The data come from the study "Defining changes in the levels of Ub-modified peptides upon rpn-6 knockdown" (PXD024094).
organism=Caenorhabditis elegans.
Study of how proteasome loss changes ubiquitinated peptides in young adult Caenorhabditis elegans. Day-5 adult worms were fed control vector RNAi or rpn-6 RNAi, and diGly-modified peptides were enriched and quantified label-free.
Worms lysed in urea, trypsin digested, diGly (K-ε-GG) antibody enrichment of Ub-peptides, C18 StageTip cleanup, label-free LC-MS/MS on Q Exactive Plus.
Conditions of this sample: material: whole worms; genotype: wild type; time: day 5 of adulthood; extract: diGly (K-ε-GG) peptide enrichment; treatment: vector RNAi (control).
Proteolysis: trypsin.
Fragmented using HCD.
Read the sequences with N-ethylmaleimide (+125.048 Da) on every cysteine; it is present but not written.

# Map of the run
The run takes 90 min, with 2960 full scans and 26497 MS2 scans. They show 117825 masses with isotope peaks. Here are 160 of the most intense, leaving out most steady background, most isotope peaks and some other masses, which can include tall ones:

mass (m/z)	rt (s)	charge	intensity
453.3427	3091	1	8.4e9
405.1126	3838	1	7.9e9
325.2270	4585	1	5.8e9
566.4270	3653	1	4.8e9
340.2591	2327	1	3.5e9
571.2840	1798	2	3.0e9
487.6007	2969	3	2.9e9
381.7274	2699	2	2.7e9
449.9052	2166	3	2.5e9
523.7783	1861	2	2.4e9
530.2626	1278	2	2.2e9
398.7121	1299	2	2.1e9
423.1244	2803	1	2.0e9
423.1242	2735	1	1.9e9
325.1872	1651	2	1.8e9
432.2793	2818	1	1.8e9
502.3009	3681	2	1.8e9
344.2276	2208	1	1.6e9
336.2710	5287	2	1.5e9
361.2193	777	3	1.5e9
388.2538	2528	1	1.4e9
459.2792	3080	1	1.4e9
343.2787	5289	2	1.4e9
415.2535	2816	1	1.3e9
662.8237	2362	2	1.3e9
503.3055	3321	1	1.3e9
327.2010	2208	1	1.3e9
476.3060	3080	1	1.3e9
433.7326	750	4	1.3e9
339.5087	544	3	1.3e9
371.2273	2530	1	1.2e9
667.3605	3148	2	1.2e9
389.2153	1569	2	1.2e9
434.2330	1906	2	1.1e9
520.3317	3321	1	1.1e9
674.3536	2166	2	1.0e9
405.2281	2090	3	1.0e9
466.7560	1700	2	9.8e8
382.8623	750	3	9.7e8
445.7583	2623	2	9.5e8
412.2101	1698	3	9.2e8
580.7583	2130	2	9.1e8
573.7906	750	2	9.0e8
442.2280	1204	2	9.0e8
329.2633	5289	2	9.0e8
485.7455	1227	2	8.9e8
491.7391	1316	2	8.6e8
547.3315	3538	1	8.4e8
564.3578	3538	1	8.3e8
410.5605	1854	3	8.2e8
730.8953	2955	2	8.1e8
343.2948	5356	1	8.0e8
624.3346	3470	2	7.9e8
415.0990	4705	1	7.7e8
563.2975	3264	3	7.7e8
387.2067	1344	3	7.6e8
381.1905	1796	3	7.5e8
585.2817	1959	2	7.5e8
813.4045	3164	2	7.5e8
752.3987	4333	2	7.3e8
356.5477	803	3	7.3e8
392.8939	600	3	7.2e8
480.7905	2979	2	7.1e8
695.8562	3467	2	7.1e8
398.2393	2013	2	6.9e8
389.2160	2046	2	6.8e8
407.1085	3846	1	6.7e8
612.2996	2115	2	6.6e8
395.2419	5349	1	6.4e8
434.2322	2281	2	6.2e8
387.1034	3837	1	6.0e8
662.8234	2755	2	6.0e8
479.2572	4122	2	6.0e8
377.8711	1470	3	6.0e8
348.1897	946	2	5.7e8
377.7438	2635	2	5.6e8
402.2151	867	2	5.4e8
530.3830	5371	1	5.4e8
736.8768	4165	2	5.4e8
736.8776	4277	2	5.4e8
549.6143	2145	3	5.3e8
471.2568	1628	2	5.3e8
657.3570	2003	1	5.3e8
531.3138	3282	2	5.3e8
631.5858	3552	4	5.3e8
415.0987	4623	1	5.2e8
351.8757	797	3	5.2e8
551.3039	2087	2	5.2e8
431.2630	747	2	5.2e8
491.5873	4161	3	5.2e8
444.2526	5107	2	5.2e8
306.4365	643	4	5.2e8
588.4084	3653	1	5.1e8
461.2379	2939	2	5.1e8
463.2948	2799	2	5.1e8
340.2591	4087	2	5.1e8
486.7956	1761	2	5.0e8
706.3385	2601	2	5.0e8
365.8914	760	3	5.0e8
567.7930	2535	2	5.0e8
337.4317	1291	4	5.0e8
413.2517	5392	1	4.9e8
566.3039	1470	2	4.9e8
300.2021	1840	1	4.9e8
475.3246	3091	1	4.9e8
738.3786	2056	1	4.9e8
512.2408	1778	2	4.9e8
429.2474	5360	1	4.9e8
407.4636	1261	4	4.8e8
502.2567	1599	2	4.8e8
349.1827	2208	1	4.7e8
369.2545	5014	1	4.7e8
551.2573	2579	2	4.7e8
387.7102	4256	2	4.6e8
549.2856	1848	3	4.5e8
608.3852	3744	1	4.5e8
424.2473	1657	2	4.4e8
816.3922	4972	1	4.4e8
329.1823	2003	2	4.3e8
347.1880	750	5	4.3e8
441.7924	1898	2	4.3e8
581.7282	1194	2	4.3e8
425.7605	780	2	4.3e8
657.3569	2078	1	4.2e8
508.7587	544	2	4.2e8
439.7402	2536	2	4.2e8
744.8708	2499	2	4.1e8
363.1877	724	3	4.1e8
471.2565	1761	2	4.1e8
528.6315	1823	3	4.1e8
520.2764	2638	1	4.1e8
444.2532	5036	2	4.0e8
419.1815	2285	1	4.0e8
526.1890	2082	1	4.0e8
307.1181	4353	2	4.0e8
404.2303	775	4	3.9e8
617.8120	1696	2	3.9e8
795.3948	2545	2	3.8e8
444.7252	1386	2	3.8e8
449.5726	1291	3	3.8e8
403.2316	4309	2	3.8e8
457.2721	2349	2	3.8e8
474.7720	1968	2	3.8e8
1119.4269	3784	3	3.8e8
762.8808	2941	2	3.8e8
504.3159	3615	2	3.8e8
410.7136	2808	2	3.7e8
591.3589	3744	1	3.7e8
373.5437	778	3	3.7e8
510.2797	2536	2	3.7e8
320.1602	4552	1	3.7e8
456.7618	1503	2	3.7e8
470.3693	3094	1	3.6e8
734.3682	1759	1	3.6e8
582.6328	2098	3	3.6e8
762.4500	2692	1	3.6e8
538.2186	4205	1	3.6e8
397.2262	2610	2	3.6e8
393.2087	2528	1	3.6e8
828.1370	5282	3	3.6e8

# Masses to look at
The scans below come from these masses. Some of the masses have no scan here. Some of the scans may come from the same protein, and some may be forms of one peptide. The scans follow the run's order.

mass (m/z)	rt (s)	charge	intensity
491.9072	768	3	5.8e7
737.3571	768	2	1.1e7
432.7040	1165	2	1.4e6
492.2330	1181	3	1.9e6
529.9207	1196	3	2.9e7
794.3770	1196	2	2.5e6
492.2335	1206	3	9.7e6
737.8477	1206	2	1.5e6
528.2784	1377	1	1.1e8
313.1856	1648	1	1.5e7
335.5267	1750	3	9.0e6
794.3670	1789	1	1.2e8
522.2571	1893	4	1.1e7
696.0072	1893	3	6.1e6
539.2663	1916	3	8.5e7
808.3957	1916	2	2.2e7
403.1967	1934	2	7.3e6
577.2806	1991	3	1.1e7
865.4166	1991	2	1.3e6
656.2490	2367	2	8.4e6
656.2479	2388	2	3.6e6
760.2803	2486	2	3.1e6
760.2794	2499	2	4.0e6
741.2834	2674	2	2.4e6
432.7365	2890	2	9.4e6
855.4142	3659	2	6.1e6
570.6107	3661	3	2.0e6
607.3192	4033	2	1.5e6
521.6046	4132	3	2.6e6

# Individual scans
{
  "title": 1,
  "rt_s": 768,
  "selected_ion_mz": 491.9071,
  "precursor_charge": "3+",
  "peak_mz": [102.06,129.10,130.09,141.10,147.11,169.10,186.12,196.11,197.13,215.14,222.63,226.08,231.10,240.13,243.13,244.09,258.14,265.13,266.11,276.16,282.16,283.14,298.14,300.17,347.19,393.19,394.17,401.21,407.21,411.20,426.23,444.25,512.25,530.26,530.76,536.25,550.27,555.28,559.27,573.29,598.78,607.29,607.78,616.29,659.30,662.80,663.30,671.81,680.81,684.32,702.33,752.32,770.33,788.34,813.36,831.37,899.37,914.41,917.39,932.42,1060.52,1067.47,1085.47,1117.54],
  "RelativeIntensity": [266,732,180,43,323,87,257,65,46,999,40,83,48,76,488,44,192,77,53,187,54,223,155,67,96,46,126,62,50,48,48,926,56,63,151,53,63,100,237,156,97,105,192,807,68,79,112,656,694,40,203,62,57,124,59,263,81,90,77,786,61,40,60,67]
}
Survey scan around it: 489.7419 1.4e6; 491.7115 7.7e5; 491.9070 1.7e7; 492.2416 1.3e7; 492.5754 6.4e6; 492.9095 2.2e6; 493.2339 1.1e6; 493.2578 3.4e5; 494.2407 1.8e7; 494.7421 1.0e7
Match: IENGKTEEEPAEK
Confidence: 99%
Labelled peaks: 215.14 (a2); 444.25 (y4); 616.29 (y11^2); 932.42 (y8); 129.10 (y1-H2O); 680.81 (y12^2); 671.81 (y12-H2O^2); 243.13 (b2); 147.11 (y1); 102.06 (imm(E)); 831.37 (y7); 186.12 (int GK); 559.27 (y10^2); 702.33 (y6); 607.78 (y11-NH3^2); 258.14 (y2-H2O); 276.16 (y2); 130.09 (y1-NH3); 573.29 (y5); 298.14 (int EPA); 530.76 (y9^2); 607.29 (y11-H2O^2); 555.28 (y5-H2O); 347.19 (y3); 914.41 (y8-H2O); 169.10 (int PA); 226.08 (int EN-H2O); 300.17 (int NGK); 1117.54 (y10); 550.27 (y10-H2O^2); 401.21 (int NGKT); 1060.52 (y9); 813.36 (y7-H2O); 231.10 (int TE); 426.23 (y4-H2O); 411.20 (y11^3); 244.09 (int EN); 141.10 (int PA-CO); 684.32 (y6-H2O); 222.63 (y4^2)

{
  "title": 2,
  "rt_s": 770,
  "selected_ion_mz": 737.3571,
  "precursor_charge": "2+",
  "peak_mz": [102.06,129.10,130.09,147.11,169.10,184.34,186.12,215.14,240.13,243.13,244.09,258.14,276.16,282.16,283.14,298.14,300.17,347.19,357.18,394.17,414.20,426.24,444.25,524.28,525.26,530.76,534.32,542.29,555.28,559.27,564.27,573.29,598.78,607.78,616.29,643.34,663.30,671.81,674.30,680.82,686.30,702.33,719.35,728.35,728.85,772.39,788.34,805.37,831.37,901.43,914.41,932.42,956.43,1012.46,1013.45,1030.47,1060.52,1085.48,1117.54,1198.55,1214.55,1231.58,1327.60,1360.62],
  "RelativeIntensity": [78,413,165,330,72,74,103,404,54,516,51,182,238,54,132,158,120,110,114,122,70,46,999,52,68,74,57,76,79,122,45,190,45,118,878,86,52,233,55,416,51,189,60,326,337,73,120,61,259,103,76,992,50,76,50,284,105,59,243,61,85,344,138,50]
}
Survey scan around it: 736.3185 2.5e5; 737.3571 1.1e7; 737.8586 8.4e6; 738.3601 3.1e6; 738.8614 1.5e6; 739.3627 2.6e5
Same neutral mass as scan 1, in a different charge state and at about the same time. Shared peaks include scan 1's y7, y8, y9, y9^2, y10, y10^2, y11^2 and y12^2.
Match: IENGKTEEEPAEK
Confidence: 99%
Labelled peaks: 444.25 (y4); 932.42 (y8); 616.29 (y11^2); 243.13 (b2); 680.82 (y12^2); 129.10 (y1-H2O); 215.14 (a2); 1231.58 (y11); 728.85 (precursor-NH3^2); 147.11 (y1); 728.35 (precursor-H2O^2); 1030.47 (b9); 831.37 (y7); 1117.54 (y10); 276.16 (y2); 671.81 (y12-H2O^2); 573.29 (y5); 702.33 (y6); 258.14 (y2-H2O); 130.09 (y1-NH3); 298.14 (int EPA); 1327.60 (b12); 559.27 (y10^2); 300.17 (int NGK); 607.78 (y11-NH3^2); 357.18 (b3); 347.19 (y3); 1060.52 (y9); 901.43 (b8); 186.12 (int GK); 643.34 (b6); 1214.55 (y11-NH3); 555.28 (y5-H2O); 102.06 (imm(E)); 1012.46 (b9-H2O); 542.29 (b5); 914.41 (y8-H2O); 530.76 (y9^2); 772.39 (b7); 169.10 (int PA); 414.20 (b4); 525.26 (b5-NH3); 1198.55 (b11); 524.28 (b5-H2O); 244.09 (int EN); 1360.62 (y12); 1013.45 (b9-NH3); 426.24 (y4-H2O); 564.27 (b10^2)

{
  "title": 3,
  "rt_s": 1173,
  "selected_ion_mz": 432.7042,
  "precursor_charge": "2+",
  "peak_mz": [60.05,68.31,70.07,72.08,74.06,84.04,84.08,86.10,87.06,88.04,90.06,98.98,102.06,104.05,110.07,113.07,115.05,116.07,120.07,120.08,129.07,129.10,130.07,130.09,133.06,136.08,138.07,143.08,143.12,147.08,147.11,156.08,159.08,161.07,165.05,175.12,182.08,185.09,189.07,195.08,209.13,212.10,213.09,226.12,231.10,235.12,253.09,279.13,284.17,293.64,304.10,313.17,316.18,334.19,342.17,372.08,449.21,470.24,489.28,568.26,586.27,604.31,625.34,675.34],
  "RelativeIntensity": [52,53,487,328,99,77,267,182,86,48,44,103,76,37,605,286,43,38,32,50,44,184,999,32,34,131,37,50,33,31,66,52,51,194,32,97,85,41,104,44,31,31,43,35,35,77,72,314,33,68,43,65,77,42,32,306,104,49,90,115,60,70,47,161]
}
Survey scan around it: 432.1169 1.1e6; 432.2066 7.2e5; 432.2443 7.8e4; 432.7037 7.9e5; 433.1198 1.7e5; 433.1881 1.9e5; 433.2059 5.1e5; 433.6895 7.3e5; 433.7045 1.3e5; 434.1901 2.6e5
Match: unidentified

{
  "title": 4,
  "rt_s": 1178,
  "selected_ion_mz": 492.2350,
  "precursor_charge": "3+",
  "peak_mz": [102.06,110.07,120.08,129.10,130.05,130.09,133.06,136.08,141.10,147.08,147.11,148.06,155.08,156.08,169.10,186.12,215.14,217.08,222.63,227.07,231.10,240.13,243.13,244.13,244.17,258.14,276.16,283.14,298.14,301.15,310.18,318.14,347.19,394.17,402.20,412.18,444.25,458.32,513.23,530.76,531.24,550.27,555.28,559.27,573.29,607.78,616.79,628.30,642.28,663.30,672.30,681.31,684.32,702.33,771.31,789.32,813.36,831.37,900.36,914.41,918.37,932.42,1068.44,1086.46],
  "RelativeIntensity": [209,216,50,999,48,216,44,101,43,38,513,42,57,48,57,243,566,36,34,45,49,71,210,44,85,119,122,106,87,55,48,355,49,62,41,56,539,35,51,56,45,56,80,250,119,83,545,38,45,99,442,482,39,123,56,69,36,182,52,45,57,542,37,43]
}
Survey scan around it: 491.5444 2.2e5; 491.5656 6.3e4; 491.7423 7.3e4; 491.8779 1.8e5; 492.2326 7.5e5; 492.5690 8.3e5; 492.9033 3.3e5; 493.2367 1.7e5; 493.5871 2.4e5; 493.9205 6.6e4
Relative to scan 2, the neutral mass is about 0.98 Da heavier. Recurring here: that scan's y3, y4, y5, y6, y7, y8, y9^2 and y10^2. Shifted by that mass, divided by the ion's charge: scan 2's y11^2 to 616.79, y12^2 to 681.31.
Match: IEN[Deamidated]GKTEEEPAEK
Confidence: 99%
Labelled peaks: 129.10 (y1-H2O); 215.14 (a2); 616.79 (y11^2); 932.42 (y8); 444.25 (y4); 147.11 (y1); 681.31 (y12^2); 672.30 (y12-H2O^2); 559.27 (y10^2); 186.12 (int GK); 130.09 (y1-NH3); 243.13 (b2); 102.06 (imm(E)); 831.37 (y7); 702.33 (y6); 276.16 (y2); 573.29 (y5); 258.14 (y2-H2O); 298.14 (int EPA); 607.78 (y11-H2O^2); 555.28 (y5-H2O); 169.10 (int PA); 550.27 (y10-H2O^2); 530.76 (y9^2); 301.15 (int N[Deamidated]GK); 231.10 (int TE); 347.19 (y3); 914.41 (y8-H2O); 141.10 (int PA-CO); 402.20 (int N[Deamidated]GKT); 684.32 (y6-H2O); 813.36 (y7-H2O); 222.63 (y4^2)

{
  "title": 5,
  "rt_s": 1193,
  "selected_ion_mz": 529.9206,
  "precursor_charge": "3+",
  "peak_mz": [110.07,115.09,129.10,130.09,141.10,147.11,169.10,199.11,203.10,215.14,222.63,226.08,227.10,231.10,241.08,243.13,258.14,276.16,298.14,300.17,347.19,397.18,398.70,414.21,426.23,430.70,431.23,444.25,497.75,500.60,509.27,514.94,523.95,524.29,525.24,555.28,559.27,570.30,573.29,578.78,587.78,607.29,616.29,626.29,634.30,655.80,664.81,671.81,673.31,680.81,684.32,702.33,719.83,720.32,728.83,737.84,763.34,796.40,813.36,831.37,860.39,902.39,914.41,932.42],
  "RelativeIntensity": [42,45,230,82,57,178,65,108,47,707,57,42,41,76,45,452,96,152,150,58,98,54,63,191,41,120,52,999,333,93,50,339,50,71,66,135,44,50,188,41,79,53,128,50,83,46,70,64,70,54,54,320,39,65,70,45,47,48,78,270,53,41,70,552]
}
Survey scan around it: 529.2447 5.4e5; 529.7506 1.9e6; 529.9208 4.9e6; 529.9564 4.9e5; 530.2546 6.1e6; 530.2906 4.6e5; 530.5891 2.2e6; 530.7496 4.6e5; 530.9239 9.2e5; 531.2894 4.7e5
Compared with scan 2, the neutral mass is about 114.04 Da heavier. Recurring here: scan 2's y1, y2, y3, y4, y5, y6, y7 and y8. Moved by the same mass, divided by the ion's charge: scan 2's y9^2 to 587.78, y10^2 to 616.29, y11^2 to 673.31, y12^2 to 737.84.
Match: IENGK[GG]TEEEPAEK
Confidence: 99%
Labelled peaks: 444.25 (y4); 215.14 (a2); 932.42 (y8); 243.13 (b2); 702.33 (y6); 831.37 (y7); 129.10 (y1-H2O); 414.21 (int NGK[GG]); 573.29 (y5); 147.11 (y1); 276.16 (y2); 298.14 (int EPA); 555.28 (y5-H2O); 616.29 (y10^2); 199.11 (int EP-CO); 347.19 (y3); 258.14 (y2-H2O); 130.09 (y1-NH3); 587.78 (y9^2); 813.36 (y7-H2O); 231.10 (int TE); 664.81 (y11-NH3^2); 673.31 (y11^2); 914.41 (y8-H2O); 728.83 (y12-H2O^2); 169.10 (int PA); 300.17 (int GK[GG]); 222.63 (y4^2); 141.10 (int PA-CO); 684.32 (y6-H2O); 607.29 (y10-H2O^2); 203.10 (int TE-CO); 737.84 (y12^2); 227.10 (int EP); 578.78 (y9-H2O^2); 426.23 (y4-H2O)

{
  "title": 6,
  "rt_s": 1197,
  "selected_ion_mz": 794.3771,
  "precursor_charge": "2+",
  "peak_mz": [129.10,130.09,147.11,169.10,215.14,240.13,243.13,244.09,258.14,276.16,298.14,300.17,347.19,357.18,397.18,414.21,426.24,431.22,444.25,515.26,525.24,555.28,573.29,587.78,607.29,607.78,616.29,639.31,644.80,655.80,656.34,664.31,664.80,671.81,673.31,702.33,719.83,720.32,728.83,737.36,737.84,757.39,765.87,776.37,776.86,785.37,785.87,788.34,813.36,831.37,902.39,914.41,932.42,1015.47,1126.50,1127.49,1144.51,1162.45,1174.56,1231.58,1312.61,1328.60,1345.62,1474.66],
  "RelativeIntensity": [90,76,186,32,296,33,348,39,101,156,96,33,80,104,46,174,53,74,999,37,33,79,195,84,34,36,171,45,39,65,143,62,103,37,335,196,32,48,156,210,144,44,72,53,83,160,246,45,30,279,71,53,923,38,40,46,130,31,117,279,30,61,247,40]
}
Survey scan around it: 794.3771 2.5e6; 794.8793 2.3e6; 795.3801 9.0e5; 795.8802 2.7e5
Same neutral mass as scan 5, at another charge and at about the same time. Shared peaks include that scan's y4, y5, y6, y7, y8, y9^2, y10^2 and y11^2.
Match: IENGK[GG]TEEEPAEK
Confidence: 99%
Labelled peaks: 444.25 (y4); 932.42 (y8); 243.13 (b2); 673.31 (y11^2); 215.14 (a2); 1231.58 (y10); 831.37 (y7); 1345.62 (y11); 785.87 (precursor-NH3^2); 702.33 (y6); 573.29 (y5); 147.11 (y1); 414.21 (int NGK[GG]); 616.29 (y10^2); 785.37 (precursor-H2O^2); 728.83 (y12-H2O^2); 276.16 (y2); 656.34 (b5); 1144.51 (b9); 1174.56 (y9); 357.18 (b3); 664.80 (y11-NH3^2); 258.14 (y2-H2O); 298.14 (int EPA); 129.10 (y1-H2O); 587.78 (y9^2); 347.19 (y3); 555.28 (y5-H2O); 130.09 (y1-NH3); 664.31 (y11-H2O^2); 1328.60 (y11-NH3); 914.41 (y8-H2O); 426.24 (y4-H2O); 1127.49 (b9-NH3); 639.31 (b5-NH3); 757.39 (b6); 1474.66 (y12); 1126.50 (b9-H2O); 244.09 (int EN); 1015.47 (b8); 515.26 (int NGK[GG]T); 607.78 (y10-NH3^2); 607.29 (y10-H2O^2); 300.17 (int GK[GG]); 169.10 (int PA); 813.36 (y7-H2O); 1312.61 (b11)

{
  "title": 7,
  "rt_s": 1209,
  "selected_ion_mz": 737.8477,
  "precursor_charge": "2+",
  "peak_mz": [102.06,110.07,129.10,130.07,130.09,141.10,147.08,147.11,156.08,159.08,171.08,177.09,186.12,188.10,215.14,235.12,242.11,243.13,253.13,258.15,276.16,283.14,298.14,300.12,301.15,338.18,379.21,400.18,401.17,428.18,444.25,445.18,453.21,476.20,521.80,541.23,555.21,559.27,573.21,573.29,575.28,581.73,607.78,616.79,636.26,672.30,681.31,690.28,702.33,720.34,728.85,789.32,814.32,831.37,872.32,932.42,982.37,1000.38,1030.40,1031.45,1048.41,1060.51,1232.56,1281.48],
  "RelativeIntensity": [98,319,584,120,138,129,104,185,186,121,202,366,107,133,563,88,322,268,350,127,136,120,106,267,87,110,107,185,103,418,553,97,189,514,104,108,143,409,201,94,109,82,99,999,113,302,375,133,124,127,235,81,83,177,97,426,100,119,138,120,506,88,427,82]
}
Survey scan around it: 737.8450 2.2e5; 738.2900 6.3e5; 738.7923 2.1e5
The same neutral mass as scan 4, at another charge. Recurring here: that scan's y4, y5, y6, y7, y8, y10^2, y11^2 and y12^2.
Match: IEN[Deamidated]GKTEEEPAEK
Confidence: 99%
Labelled peaks: 616.79 (y11^2); 129.10 (y1-H2O); 215.14 (a2); 444.25 (y4); 1232.56 (y11); 932.42 (y8); 559.27 (y10^2); 681.31 (y12^2); 672.30 (y12-H2O^2); 243.13 (b2); 728.85 (precursor-H2O^2); 147.11 (y1); 831.37 (y7); 130.09 (y1-NH3); 276.16 (y2); 258.15 (y2-H2O); 702.33 (y6); 1031.45 (b9); 186.12 (int GK); 298.14 (int EPA); 607.78 (y11-H2O^2); 102.06 (imm(E)); 573.29 (y5); 1060.51 (y9); 301.15 (int N[Deamidated]GK)

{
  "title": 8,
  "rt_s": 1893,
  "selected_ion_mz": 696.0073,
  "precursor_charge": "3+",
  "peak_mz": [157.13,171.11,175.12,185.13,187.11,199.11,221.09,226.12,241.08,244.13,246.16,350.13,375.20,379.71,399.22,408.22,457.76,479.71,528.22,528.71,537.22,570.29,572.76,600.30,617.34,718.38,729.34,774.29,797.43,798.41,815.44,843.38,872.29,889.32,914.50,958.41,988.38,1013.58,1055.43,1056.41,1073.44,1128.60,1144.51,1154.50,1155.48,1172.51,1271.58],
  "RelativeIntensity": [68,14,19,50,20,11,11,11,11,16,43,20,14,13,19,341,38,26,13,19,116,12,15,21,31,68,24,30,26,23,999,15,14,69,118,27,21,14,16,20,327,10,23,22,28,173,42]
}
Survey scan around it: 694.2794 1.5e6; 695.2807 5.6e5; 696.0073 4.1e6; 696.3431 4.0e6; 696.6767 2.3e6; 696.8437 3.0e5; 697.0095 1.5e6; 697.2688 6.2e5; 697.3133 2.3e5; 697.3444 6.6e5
Match: ALDKGDENDDVVPTK[GG]EAR
Confidence: 99%
Labelled peaks: 815.44 (y6); 408.22 (y6^2); 1073.44 (b10); 1172.51 (b11); 914.50 (y7); 537.22 (b10^2); 157.13 (a2); 718.38 (y5); 185.13 (b2); 246.16 (y2); 1271.58 (b12); 457.76 (y7^2); 617.34 (y4); 1155.48 (b11-NH3); 958.41 (b9); 479.71 (b9^2); 797.43 (y6-H2O); 729.34 (b7); 798.41 (y6-NH3); 1144.51 (a11); 1154.50 (b11-H2O); 600.30 (b6); 1056.41 (b10-NH3); 528.71 (b10-NH3^2); 175.12 (y1); 399.22 (y6-H2O^2); 244.13 (int DK); 1055.43 (b10-H2O); 843.38 (b8); 1013.58 (y8); 171.11 (int PT-CO); 375.20 (y3); 528.22 (b10-H2O^2); 570.29 (int PTK[GG]E); 199.11 (int PT); 1128.60 (y9)

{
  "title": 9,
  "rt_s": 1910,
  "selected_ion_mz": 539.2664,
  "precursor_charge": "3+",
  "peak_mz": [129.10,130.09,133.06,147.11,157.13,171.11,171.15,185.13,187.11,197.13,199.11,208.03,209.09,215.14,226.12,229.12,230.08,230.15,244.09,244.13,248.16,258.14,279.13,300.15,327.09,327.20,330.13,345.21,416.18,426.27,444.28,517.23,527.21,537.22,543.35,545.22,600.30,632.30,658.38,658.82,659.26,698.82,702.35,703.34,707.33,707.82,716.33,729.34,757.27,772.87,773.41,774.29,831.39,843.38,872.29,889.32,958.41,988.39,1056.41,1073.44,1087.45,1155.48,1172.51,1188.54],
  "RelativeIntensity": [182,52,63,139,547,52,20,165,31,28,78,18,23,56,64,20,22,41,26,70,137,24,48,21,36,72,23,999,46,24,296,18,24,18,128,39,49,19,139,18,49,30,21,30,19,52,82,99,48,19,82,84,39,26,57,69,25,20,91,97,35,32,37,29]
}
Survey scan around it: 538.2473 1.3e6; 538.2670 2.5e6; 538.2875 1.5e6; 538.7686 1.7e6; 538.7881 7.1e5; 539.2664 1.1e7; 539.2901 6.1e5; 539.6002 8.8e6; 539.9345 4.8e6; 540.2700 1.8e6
Compared with scan 8, this peptide measures about 470.22 Da lighter. The peaks in common include that scan's b2, b6, b7, b8, b9, b10, b10^2 and b11. Moved by the same mass: that scan's y4 to 147.11 (y1 here), y5 to 248.16 (y2 here), y6 to 345.21 (y3 here), y7 to 444.28 (y4 here), y8 to 543.35 (y5 here).
Match: ALDKGDENDDVVPTK
Confidence: 99%
Labelled peaks: 345.21 (y3); 157.13 (a2); 444.28 (y4); 129.10 (y1-H2O); 185.13 (b2); 147.11 (y1); 658.38 (y6); 248.16 (y2); 543.35 (y5); 729.34 (b7); 1073.44 (b10); 1056.41 (b10-NH3); 716.33 (y13^2); 773.41 (y7); 199.11 (int PT); 327.20 (y3-H2O); 244.13 (int DK); 171.11 (int PT-CO); 130.09 (y1-NH3); 707.82 (y13-NH3^2); 600.30 (b6); 416.18 (int DKGD); 230.15 (y2-H2O); 1172.51 (b11); 1155.48 (b11-NH3); 1188.54 (y11); 197.13 (int VP); 843.38 (b8); 244.09 (int EN); 958.41 (b9); 426.27 (y4-H2O); 330.13 (int DDV); 230.08 (int ND); 300.15 (b3); 229.12 (int LD); 772.87 (y14^2); 707.33 (y13-H2O^2); 537.22 (b10^2); 658.82 (y12^2)

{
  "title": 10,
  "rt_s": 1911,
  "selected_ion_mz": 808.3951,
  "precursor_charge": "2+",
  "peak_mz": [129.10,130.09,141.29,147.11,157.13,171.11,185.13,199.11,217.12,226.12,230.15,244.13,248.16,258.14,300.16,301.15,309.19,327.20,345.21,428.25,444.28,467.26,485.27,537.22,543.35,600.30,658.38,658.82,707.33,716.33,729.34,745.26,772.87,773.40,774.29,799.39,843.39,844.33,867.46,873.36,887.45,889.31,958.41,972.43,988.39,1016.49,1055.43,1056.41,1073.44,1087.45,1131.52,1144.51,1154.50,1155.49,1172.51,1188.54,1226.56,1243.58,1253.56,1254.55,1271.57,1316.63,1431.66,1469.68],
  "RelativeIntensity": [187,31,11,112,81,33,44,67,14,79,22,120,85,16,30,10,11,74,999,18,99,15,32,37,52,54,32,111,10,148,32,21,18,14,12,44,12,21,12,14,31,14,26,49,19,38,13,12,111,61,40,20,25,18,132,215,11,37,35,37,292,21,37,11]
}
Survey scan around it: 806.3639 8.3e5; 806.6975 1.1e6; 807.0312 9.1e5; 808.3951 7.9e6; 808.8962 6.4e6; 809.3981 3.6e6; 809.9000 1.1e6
Same neutral mass as scan 9, in a different charge state and at about the same time. Shared peaks include scan 9's y4, y5, y6, y7, y11, y12^2, y13^2 and y14^2.
Match: ALDKGDENDDVVPTK
Confidence: 99%
Labelled peaks: 345.21 (y3); 1271.57 (b12); 1188.54 (y11); 129.10 (y1-H2O); 716.33 (y13^2); 1172.51 (b11); 244.13 (int DK); 147.11 (y1); 1073.44 (b10); 658.82 (y12^2); 444.28 (y4); 248.16 (y2); 157.13 (a2); 327.20 (y3-H2O); 199.11 (int PT); 600.30 (b6); 543.35 (y5); 799.39 (precursor-H2O^2); 185.13 (b2); 1131.52 (y10); 1016.49 (y9); 1243.58 (a12); 1254.55 (b12-NH3); 537.22 (b10^2); 1431.66 (y13); 1253.56 (b12-H2O); 171.11 (int PT-CO); 485.27 (b5); 729.34 (b7); 658.38 (y6); 130.09 (y1-NH3); 887.45 (y8); 300.16 (b3); 958.41 (b9); 1154.50 (b11-H2O); 230.15 (y2-H2O); 1316.63 (y12); 1144.51 (a11); 1155.49 (b11-NH3); 772.87 (y14^2); 428.25 (b4); 467.26 (b5-H2O); 773.40 (y7); 1055.43 (b10-H2O); 1056.41 (b10-NH3); 843.39 (b8); 1469.68 (b14); 707.33 (y13-H2O^2); 301.15 (int DKG)

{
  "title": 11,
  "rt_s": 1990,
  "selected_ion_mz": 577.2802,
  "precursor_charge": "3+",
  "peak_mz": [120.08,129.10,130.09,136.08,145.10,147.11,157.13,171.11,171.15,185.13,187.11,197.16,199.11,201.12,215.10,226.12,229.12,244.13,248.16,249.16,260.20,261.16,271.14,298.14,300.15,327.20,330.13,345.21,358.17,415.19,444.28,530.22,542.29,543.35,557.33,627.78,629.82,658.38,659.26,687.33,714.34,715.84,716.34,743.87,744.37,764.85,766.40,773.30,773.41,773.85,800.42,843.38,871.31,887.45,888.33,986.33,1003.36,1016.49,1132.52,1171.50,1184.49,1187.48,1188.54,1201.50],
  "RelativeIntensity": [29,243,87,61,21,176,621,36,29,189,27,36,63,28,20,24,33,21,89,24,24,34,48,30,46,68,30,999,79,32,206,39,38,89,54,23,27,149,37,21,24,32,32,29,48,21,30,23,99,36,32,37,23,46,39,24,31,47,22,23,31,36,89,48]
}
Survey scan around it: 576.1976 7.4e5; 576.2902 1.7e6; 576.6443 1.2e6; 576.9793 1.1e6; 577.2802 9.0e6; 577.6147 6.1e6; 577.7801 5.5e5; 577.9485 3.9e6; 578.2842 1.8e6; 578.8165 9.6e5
Against scan 9, this peptide measures about 114.04 Da heavier. Recurring here: scan 9's y1, y2, y3, y4, y5, y6, y7 and y11. Shifted by that mass, divided by the ion's charge: scan 9's b6 to 714.34, b7 to 843.38, b10 to 1187.48, y12^2 to 715.84.
Match: ALDK[GG]GDENDDVVPTK
Confidence: 99%
Labelled peaks: 345.21 (y3); 157.13 (a2); 129.10 (y1-H2O); 444.28 (y4); 185.13 (b2); 147.11 (y1); 658.38 (y6); 773.41 (y7); 248.16 (y2); 1188.54 (y11); 543.35 (y5); 130.09 (y1-NH3); 358.17 (int DK[GG]); 327.20 (y3-H2O); 199.11 (int PT); 1016.49 (y9); 887.45 (y8); 300.15 (b3); 530.22 (int DK[GG]GD); 542.29 (b4); 843.38 (b7); 171.11 (int PT-CO); 1187.48 (b10); 229.12 (int LD); 716.34 (y12^2 13C); 415.19 (int DK[GG]G); 715.84 (y12^2); 330.13 (int DDV); 201.12 (int LD-CO); 187.11 (int DV-CO); 714.34 (b6); 1171.50 (y11-NH3); 764.85 (y13-NH3^2); 215.10 (int DV)

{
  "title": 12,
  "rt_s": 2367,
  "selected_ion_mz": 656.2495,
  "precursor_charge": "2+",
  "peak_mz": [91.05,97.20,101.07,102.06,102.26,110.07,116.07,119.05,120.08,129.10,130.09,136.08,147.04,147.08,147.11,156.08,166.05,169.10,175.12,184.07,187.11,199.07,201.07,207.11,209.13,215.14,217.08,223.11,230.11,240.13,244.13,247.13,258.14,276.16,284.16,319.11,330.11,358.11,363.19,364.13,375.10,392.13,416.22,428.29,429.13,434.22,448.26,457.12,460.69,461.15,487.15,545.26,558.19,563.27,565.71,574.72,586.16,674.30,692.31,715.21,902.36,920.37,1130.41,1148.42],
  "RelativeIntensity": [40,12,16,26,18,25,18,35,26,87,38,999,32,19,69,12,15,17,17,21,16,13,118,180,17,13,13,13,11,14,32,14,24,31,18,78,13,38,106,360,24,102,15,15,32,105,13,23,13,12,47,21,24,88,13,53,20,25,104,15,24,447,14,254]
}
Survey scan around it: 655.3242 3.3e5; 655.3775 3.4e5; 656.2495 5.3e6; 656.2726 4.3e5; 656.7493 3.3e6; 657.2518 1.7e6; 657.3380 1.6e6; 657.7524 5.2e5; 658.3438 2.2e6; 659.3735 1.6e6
Match: YCCEEASEK
Confidence: 99%
Labelled peaks: 136.08 (imm(Y)); 920.37 (y7); 364.13 (a2); 1148.42 (y8); 363.19 (y3); 434.22 (y4); 692.31 (y6); 392.13 (b2); 563.27 (y5); 129.10 (y1-H2O); 147.11 (y1); 574.72 (y8^2); 487.15 (int CEE); 130.09 (y1-NH3); 358.11 (int CE); 429.13 (int CC-CO); 276.16 (y2); 102.06 (imm(E)); 674.30 (y6-H2O); 258.14 (y2-H2O); 558.19 (int CEEA); 902.36 (y7-H2O); 457.12 (int CC); 545.26 (y5-H2O); 586.16 (int CCE); 416.22 (y4-H2O); 715.21 (int CCEE); 1130.41 (y8-H2O); 330.11 (int CE-CO); 199.07 (int SE-H2O); 217.08 (int SE); 565.71 (y8-H2O^2); 460.69 (y7^2)

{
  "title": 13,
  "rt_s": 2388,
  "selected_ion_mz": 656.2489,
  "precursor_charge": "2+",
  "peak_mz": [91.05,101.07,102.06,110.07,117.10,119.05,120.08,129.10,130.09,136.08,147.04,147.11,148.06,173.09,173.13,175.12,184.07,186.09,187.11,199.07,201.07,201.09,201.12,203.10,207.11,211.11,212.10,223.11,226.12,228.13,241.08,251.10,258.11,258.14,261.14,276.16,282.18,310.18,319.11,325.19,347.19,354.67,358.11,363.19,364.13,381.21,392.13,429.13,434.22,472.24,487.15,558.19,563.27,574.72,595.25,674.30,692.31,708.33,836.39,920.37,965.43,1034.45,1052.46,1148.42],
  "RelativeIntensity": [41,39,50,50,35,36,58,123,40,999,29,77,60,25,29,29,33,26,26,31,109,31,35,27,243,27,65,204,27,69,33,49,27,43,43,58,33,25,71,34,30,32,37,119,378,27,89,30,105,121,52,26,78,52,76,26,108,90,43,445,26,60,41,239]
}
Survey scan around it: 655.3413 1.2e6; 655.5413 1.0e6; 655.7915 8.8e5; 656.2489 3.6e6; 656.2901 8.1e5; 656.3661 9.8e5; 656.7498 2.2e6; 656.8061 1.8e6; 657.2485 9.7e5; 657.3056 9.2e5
Same precursor as scan 12 and at about the same time. The peaks in common include scan 12's y2, y3, y4, y5, y6, y7, y8 and y8^2.
Match: YCCEEASEK
Confidence: 99%
Labelled peaks: 136.08 (imm(Y)); 920.37 (y7); 364.13 (a2); 1148.42 (y8); 129.10 (y1-H2O); 363.19 (y3); 692.31 (y6); 434.22 (y4); 392.13 (b2); 563.27 (y5); 147.11 (y1); 276.16 (y2); 487.15 (int CEE); 574.72 (y8^2); 102.06 (imm(E)); 258.14 (y2-H2O); 130.09 (y1-NH3); 358.11 (int CE); 201.09 (int EA); 558.19 (int CEEA); 674.30 (y6-H2O); 173.09 (int EA-CO)

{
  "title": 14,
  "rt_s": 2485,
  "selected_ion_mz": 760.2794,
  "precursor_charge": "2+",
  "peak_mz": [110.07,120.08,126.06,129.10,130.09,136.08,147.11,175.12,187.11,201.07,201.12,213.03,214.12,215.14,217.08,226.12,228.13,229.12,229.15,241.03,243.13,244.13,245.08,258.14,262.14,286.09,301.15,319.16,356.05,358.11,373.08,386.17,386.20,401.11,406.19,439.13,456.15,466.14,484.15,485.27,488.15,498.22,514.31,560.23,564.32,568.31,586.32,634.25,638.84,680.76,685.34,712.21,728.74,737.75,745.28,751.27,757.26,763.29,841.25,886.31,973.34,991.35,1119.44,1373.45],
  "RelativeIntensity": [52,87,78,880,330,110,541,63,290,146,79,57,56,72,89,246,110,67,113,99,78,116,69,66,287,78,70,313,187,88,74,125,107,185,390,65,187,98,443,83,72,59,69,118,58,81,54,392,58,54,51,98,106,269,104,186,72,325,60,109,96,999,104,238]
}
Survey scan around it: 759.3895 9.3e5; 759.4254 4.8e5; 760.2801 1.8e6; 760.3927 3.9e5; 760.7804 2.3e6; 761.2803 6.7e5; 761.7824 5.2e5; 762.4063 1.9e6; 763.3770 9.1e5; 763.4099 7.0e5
Match: CGDKCECSGDK
Confidence: 99%
Labelled peaks: 991.35 (y7); 129.10 (y1-H2O); 147.11 (y1); 634.25 (y5); 406.19 (y4); 130.09 (y1-NH3); 763.29 (y6); 319.16 (y3); 262.14 (y2); 1373.45 (b10); 751.27 (precursor-H2O^2); 401.11 (b3); 201.07 (a1); 560.23 (y8^2); 244.13 (y2-H2O); 886.31 (b6); 1119.44 (y8); 745.28 (y6-H2O); 973.34 (y7-H2O); 358.11 (int CE); 286.09 (b2); 488.15 (int CSGD); 757.26 (b5); 301.15 (y3-H2O)

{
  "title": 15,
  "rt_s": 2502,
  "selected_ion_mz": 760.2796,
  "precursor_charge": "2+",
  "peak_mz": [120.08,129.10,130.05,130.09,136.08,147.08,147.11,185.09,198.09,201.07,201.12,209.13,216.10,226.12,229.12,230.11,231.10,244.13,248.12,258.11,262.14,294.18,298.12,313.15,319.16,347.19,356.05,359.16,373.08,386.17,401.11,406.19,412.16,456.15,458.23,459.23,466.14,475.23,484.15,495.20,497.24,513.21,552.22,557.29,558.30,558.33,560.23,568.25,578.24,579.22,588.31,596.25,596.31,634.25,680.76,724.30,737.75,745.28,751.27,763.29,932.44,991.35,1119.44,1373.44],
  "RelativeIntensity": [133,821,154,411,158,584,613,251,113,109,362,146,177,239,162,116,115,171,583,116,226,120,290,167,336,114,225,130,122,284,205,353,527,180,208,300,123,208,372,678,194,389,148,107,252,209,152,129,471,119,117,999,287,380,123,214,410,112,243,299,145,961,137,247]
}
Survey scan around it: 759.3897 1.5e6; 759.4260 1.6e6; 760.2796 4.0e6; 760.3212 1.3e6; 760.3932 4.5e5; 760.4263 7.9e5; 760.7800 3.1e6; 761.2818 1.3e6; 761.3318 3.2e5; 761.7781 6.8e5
Same precursor as scan 14 and at about the same time. Shared peaks include scan 14's y2, y3, y4, y5, y6, y7, y8 and y8^2.
Match: CGDKCECSGDK
Confidence: 99%
Labelled peaks: 991.35 (y7); 129.10 (y1-H2O); 147.11 (y1); 130.09 (y1-NH3); 634.25 (y5); 406.19 (y4); 319.16 (y3); 763.29 (y6); 1373.44 (b10); 751.27 (precursor-H2O^2); 262.14 (y2); 401.11 (b3); 244.13 (y2-H2O); 560.23 (y8^2); 1119.44 (y8); 745.28 (y6-H2O); 201.07 (a1)

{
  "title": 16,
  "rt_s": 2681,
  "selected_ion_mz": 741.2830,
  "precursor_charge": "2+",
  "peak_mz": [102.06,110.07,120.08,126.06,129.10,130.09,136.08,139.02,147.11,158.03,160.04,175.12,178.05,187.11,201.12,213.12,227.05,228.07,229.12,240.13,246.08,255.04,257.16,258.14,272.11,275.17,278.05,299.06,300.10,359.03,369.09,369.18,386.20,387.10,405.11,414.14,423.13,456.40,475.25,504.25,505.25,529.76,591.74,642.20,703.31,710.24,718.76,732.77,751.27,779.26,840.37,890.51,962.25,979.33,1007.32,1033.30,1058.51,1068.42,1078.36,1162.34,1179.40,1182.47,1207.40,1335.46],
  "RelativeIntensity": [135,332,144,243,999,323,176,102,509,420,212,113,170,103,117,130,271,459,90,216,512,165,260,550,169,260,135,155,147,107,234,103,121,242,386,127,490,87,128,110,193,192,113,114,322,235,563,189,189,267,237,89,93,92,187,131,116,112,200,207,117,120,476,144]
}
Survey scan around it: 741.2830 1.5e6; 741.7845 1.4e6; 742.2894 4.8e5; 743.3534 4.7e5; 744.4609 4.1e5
Match: CANCHCAEQK
Confidence: 99%
Labelled peaks: 129.10 (y1-H2O); 258.14 (y2-NH3); 147.11 (y1); 1207.40 (b8); 110.07 (imm(H)); 130.09 (y1-NH3); 703.31 (y5); 779.26 (b5); 257.16 (y2-H2O); 275.17 (y2); 840.37 (y6); 1078.36 (b7); 732.77 (precursor-NH3^2); 751.27 (a5); 1007.32 (b6); 272.11 (a2); 300.10 (b2); 1335.46 (b9); 102.06 (imm(E)); 475.25 (y4); 414.14 (b3); 386.20 (y3-H2O); 1182.47 (y8); 1179.40 (a8); 642.20 (b4); 591.74 (y8^2); 1068.42 (y7); 979.33 (a6)

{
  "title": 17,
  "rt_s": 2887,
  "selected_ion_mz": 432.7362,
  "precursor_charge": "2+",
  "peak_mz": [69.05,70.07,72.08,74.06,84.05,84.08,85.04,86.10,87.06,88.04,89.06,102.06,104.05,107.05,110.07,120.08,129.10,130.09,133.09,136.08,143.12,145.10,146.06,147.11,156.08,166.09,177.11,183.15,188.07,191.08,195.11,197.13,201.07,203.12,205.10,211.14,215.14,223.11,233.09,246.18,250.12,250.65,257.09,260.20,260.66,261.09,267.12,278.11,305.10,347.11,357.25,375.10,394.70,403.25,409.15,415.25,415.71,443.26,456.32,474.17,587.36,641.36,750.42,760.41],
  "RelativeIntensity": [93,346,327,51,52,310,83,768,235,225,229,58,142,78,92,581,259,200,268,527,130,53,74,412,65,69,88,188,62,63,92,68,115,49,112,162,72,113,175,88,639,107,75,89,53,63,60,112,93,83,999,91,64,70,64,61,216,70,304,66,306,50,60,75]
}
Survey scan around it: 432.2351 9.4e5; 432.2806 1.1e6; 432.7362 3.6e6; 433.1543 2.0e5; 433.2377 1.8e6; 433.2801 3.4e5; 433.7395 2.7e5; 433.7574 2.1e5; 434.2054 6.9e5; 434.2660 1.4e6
Match: NYMVPIK
Confidence: 99%
Labelled peaks: 357.25 (y3); 86.10 (imm(L/I)); 250.12 (a2); 136.08 (imm(Y)); 147.11 (y1); 70.07 (imm(P)); 72.08 (imm(V)); 84.08 (imm(K-NH3)); 587.36 (y5); 456.32 (y4); 129.10 (y1-H2O); 87.06 (a1); 130.09 (y1-NH3); 183.15 (int PI-CO); 211.14 (int PI); 104.05 (imm(M)); 278.11 (b2); 260.20 (y2); 197.13 (int VP); 409.15 (b3); 261.09 (b2-NH3); 750.42 (y6)

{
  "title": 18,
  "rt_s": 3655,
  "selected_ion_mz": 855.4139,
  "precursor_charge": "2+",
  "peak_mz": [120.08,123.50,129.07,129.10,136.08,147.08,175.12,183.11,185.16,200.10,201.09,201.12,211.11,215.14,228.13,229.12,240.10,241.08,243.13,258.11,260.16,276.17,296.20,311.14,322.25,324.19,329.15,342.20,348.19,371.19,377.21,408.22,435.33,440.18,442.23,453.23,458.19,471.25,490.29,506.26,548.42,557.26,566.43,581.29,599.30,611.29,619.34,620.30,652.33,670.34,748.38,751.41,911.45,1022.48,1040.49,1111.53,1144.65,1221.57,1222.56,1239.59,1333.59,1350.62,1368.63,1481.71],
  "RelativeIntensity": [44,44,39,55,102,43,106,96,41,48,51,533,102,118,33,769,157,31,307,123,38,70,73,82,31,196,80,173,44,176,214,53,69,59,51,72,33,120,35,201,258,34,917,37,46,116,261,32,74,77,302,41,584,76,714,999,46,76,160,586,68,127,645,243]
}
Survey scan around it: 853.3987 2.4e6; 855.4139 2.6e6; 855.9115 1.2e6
Match: EVIEQAEYELETTR
Confidence: 99%
Labelled peaks: 1111.53 (y9); 229.12 (b2); 1040.49 (y8); 1368.63 (y11); 1239.59 (y10); 911.45 (y7); 201.12 (a2); 243.13 (int IE); 748.38 (y6); 619.34 (y5); 1481.71 (y12); 377.21 (y3); 506.26 (y4); 324.19 (b3-H2O); 371.19 (int IEQ); 342.20 (b3); 1222.56 (y10-NH3); 240.10 (int EQ-H2O); 1350.62 (y11-H2O); 258.11 (int EQ); 471.25 (b4); 215.14 (int IE-CO); 611.29 (y10-H2O^2); 175.12 (y1); 211.11 (b2-H2O); 136.08 (imm(Y)); 311.14 (int EQA-H2O); 329.15 (int EQA); 670.34 (b6); 1221.57 (y10-H2O); 1022.48 (y8-H2O); 652.33 (b6-H2O); 453.23 (b4-H2O); 276.17 (y2); 442.23 (int IEQA); 201.09 (int AE); 200.10 (int QA); 599.30 (b5); 581.29 (b5-H2O); 458.19 (int EQAE); 620.30 (y10^2)

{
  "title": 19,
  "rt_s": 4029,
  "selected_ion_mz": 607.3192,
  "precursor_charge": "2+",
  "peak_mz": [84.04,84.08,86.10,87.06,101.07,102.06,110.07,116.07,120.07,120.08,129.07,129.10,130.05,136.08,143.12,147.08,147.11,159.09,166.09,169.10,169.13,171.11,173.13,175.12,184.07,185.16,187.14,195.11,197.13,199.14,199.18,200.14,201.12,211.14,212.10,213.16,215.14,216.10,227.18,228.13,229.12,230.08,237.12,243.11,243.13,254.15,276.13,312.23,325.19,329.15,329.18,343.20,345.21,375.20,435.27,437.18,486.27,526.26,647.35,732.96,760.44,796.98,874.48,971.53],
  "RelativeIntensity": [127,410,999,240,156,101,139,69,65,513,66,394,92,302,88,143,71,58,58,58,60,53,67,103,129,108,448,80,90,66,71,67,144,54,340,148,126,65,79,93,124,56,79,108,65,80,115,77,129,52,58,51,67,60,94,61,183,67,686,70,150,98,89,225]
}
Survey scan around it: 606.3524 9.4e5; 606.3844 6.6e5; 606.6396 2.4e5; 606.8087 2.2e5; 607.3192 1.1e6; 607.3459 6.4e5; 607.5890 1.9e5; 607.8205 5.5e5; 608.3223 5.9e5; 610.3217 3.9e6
Match: AGNPNIPDLFR
Confidence: 99%
Labelled peaks: 86.10 (imm(L/I)); 647.35 (y5); 120.08 (imm(F)); 87.06 (imm(N)); 971.53 (y8); 486.27 (y8^2); 101.07 (a2); 760.44 (y6); 325.19 (int PNI); 243.11 (b3); 175.12 (y1); 435.27 (y3); 874.48 (y7); 129.07 (b2); 437.18 (b5-NH3)

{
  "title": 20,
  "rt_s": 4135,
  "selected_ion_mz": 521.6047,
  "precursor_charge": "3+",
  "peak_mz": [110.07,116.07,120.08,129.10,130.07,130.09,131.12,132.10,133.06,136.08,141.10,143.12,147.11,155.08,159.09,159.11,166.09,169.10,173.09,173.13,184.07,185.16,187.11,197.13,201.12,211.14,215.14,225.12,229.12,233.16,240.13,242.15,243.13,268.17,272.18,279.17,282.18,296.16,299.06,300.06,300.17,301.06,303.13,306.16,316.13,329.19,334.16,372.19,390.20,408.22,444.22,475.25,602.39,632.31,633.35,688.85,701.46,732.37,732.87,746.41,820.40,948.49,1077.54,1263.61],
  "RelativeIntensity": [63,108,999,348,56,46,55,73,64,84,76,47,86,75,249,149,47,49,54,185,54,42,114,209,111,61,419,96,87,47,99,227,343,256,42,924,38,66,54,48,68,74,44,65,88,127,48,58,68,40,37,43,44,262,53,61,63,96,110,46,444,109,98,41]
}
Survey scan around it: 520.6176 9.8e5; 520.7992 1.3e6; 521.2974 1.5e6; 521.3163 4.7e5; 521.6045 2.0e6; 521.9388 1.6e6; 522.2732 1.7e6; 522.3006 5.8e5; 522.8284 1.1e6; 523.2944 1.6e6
Match: VSIWEKPWENFK
Confidence: 99%
Labelled peaks: 120.08 (imm(F)); 820.40 (y6); 129.10 (y1-H2O); 632.31 (y9^2); 159.09 (imm(W)); 159.11 (a2); 187.11 (b2); 732.87 (y11^2 13C); 948.49 (y7); 1077.54 (y8); 732.37 (y11^2); 147.11 (y1); 688.85 (y10^2); 169.10 (b2-H2O); 130.09 (y1-NH3); 1263.61 (y9); 408.22 (y3); 282.18 (b3-H2O); 444.22 (int WEK)

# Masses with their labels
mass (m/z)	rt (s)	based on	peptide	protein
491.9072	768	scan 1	IENGKTEEEPAEK	Prothymosin alpha (Q22719)
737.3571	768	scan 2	IENGKTEEEPAEK	Prothymosin alpha (Q22719)
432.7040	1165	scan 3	unassigned	-
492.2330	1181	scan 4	IEN[Deamidated]GKTEEEPAEK	Prothymosin alpha (Q22719)
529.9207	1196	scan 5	IENGK[GG]TEEEPAEK	Prothymosin alpha (Q22719)
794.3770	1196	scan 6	IENGK[GG]TEEEPAEK	Prothymosin alpha (Q22719)
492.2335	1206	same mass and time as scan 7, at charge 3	IEN[Deamidated]GKTEEEPAEK	Prothymosin alpha (Q22719)
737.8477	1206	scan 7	IEN[Deamidated]GKTEEEPAEK	Prothymosin alpha (Q22719)
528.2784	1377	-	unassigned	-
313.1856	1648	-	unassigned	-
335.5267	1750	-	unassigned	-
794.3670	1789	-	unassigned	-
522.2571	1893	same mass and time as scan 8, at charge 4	ALDKGDENDDVVPTK[GG]EAR	Prothymosin alpha (Q22719)
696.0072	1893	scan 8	ALDKGDENDDVVPTK[GG]EAR	Prothymosin alpha (Q22719)
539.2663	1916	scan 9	ALDKGDENDDVVPTK	Prothymosin alpha (Q22719)
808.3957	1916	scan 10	ALDKGDENDDVVPTK	Prothymosin alpha (Q22719)
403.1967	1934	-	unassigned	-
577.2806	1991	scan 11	ALDK[GG]GDENDDVVPTK	Prothymosin alpha (Q22719)
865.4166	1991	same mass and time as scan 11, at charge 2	ALDK[GG]GDENDDVVPTK	Prothymosin alpha (Q22719)
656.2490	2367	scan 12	YCCEEASEK	mtl-1
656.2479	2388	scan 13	YCCEEASEK	mtl-1
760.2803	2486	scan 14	CGDKCECSGDK	mtl-1
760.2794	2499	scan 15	CGDKCECSGDK	mtl-1
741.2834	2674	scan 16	CANCHCAEQK	mtl-1
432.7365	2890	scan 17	NYMVPIK	cpi-1
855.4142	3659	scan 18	EVIEQAEYELETTR	ndua-5
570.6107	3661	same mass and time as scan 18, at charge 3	EVIEQAEYELETTR	ndua-5
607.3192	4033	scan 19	AGNPNIPDLFR	PI31_Prot_N domain-containing protein (Q19257)
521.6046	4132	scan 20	VSIWEKPWENFK	cpi-1

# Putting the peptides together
- Scans 1, 2, 4, 5, 6, 7, 8, 9, 10 and 11: 3 peptides of Prothymosin alpha (CELE_T24B8.3, Q22719). These scans cover residues 13-43 of its 105 residues.
- Scans 12, 13, 14, 15 and 16: 3 peptides of Metallothionein-1 (mtl-1, P17511). These scans cover residues 14-24, 29-37 and 50-59 of its 75 residues.
- Scans 17 and 20: 2 peptides of Cystatin cpi-1 (cpi-1, G5EDZ9). These scans cover residues 52-58 and 112-123 of its 139 residues.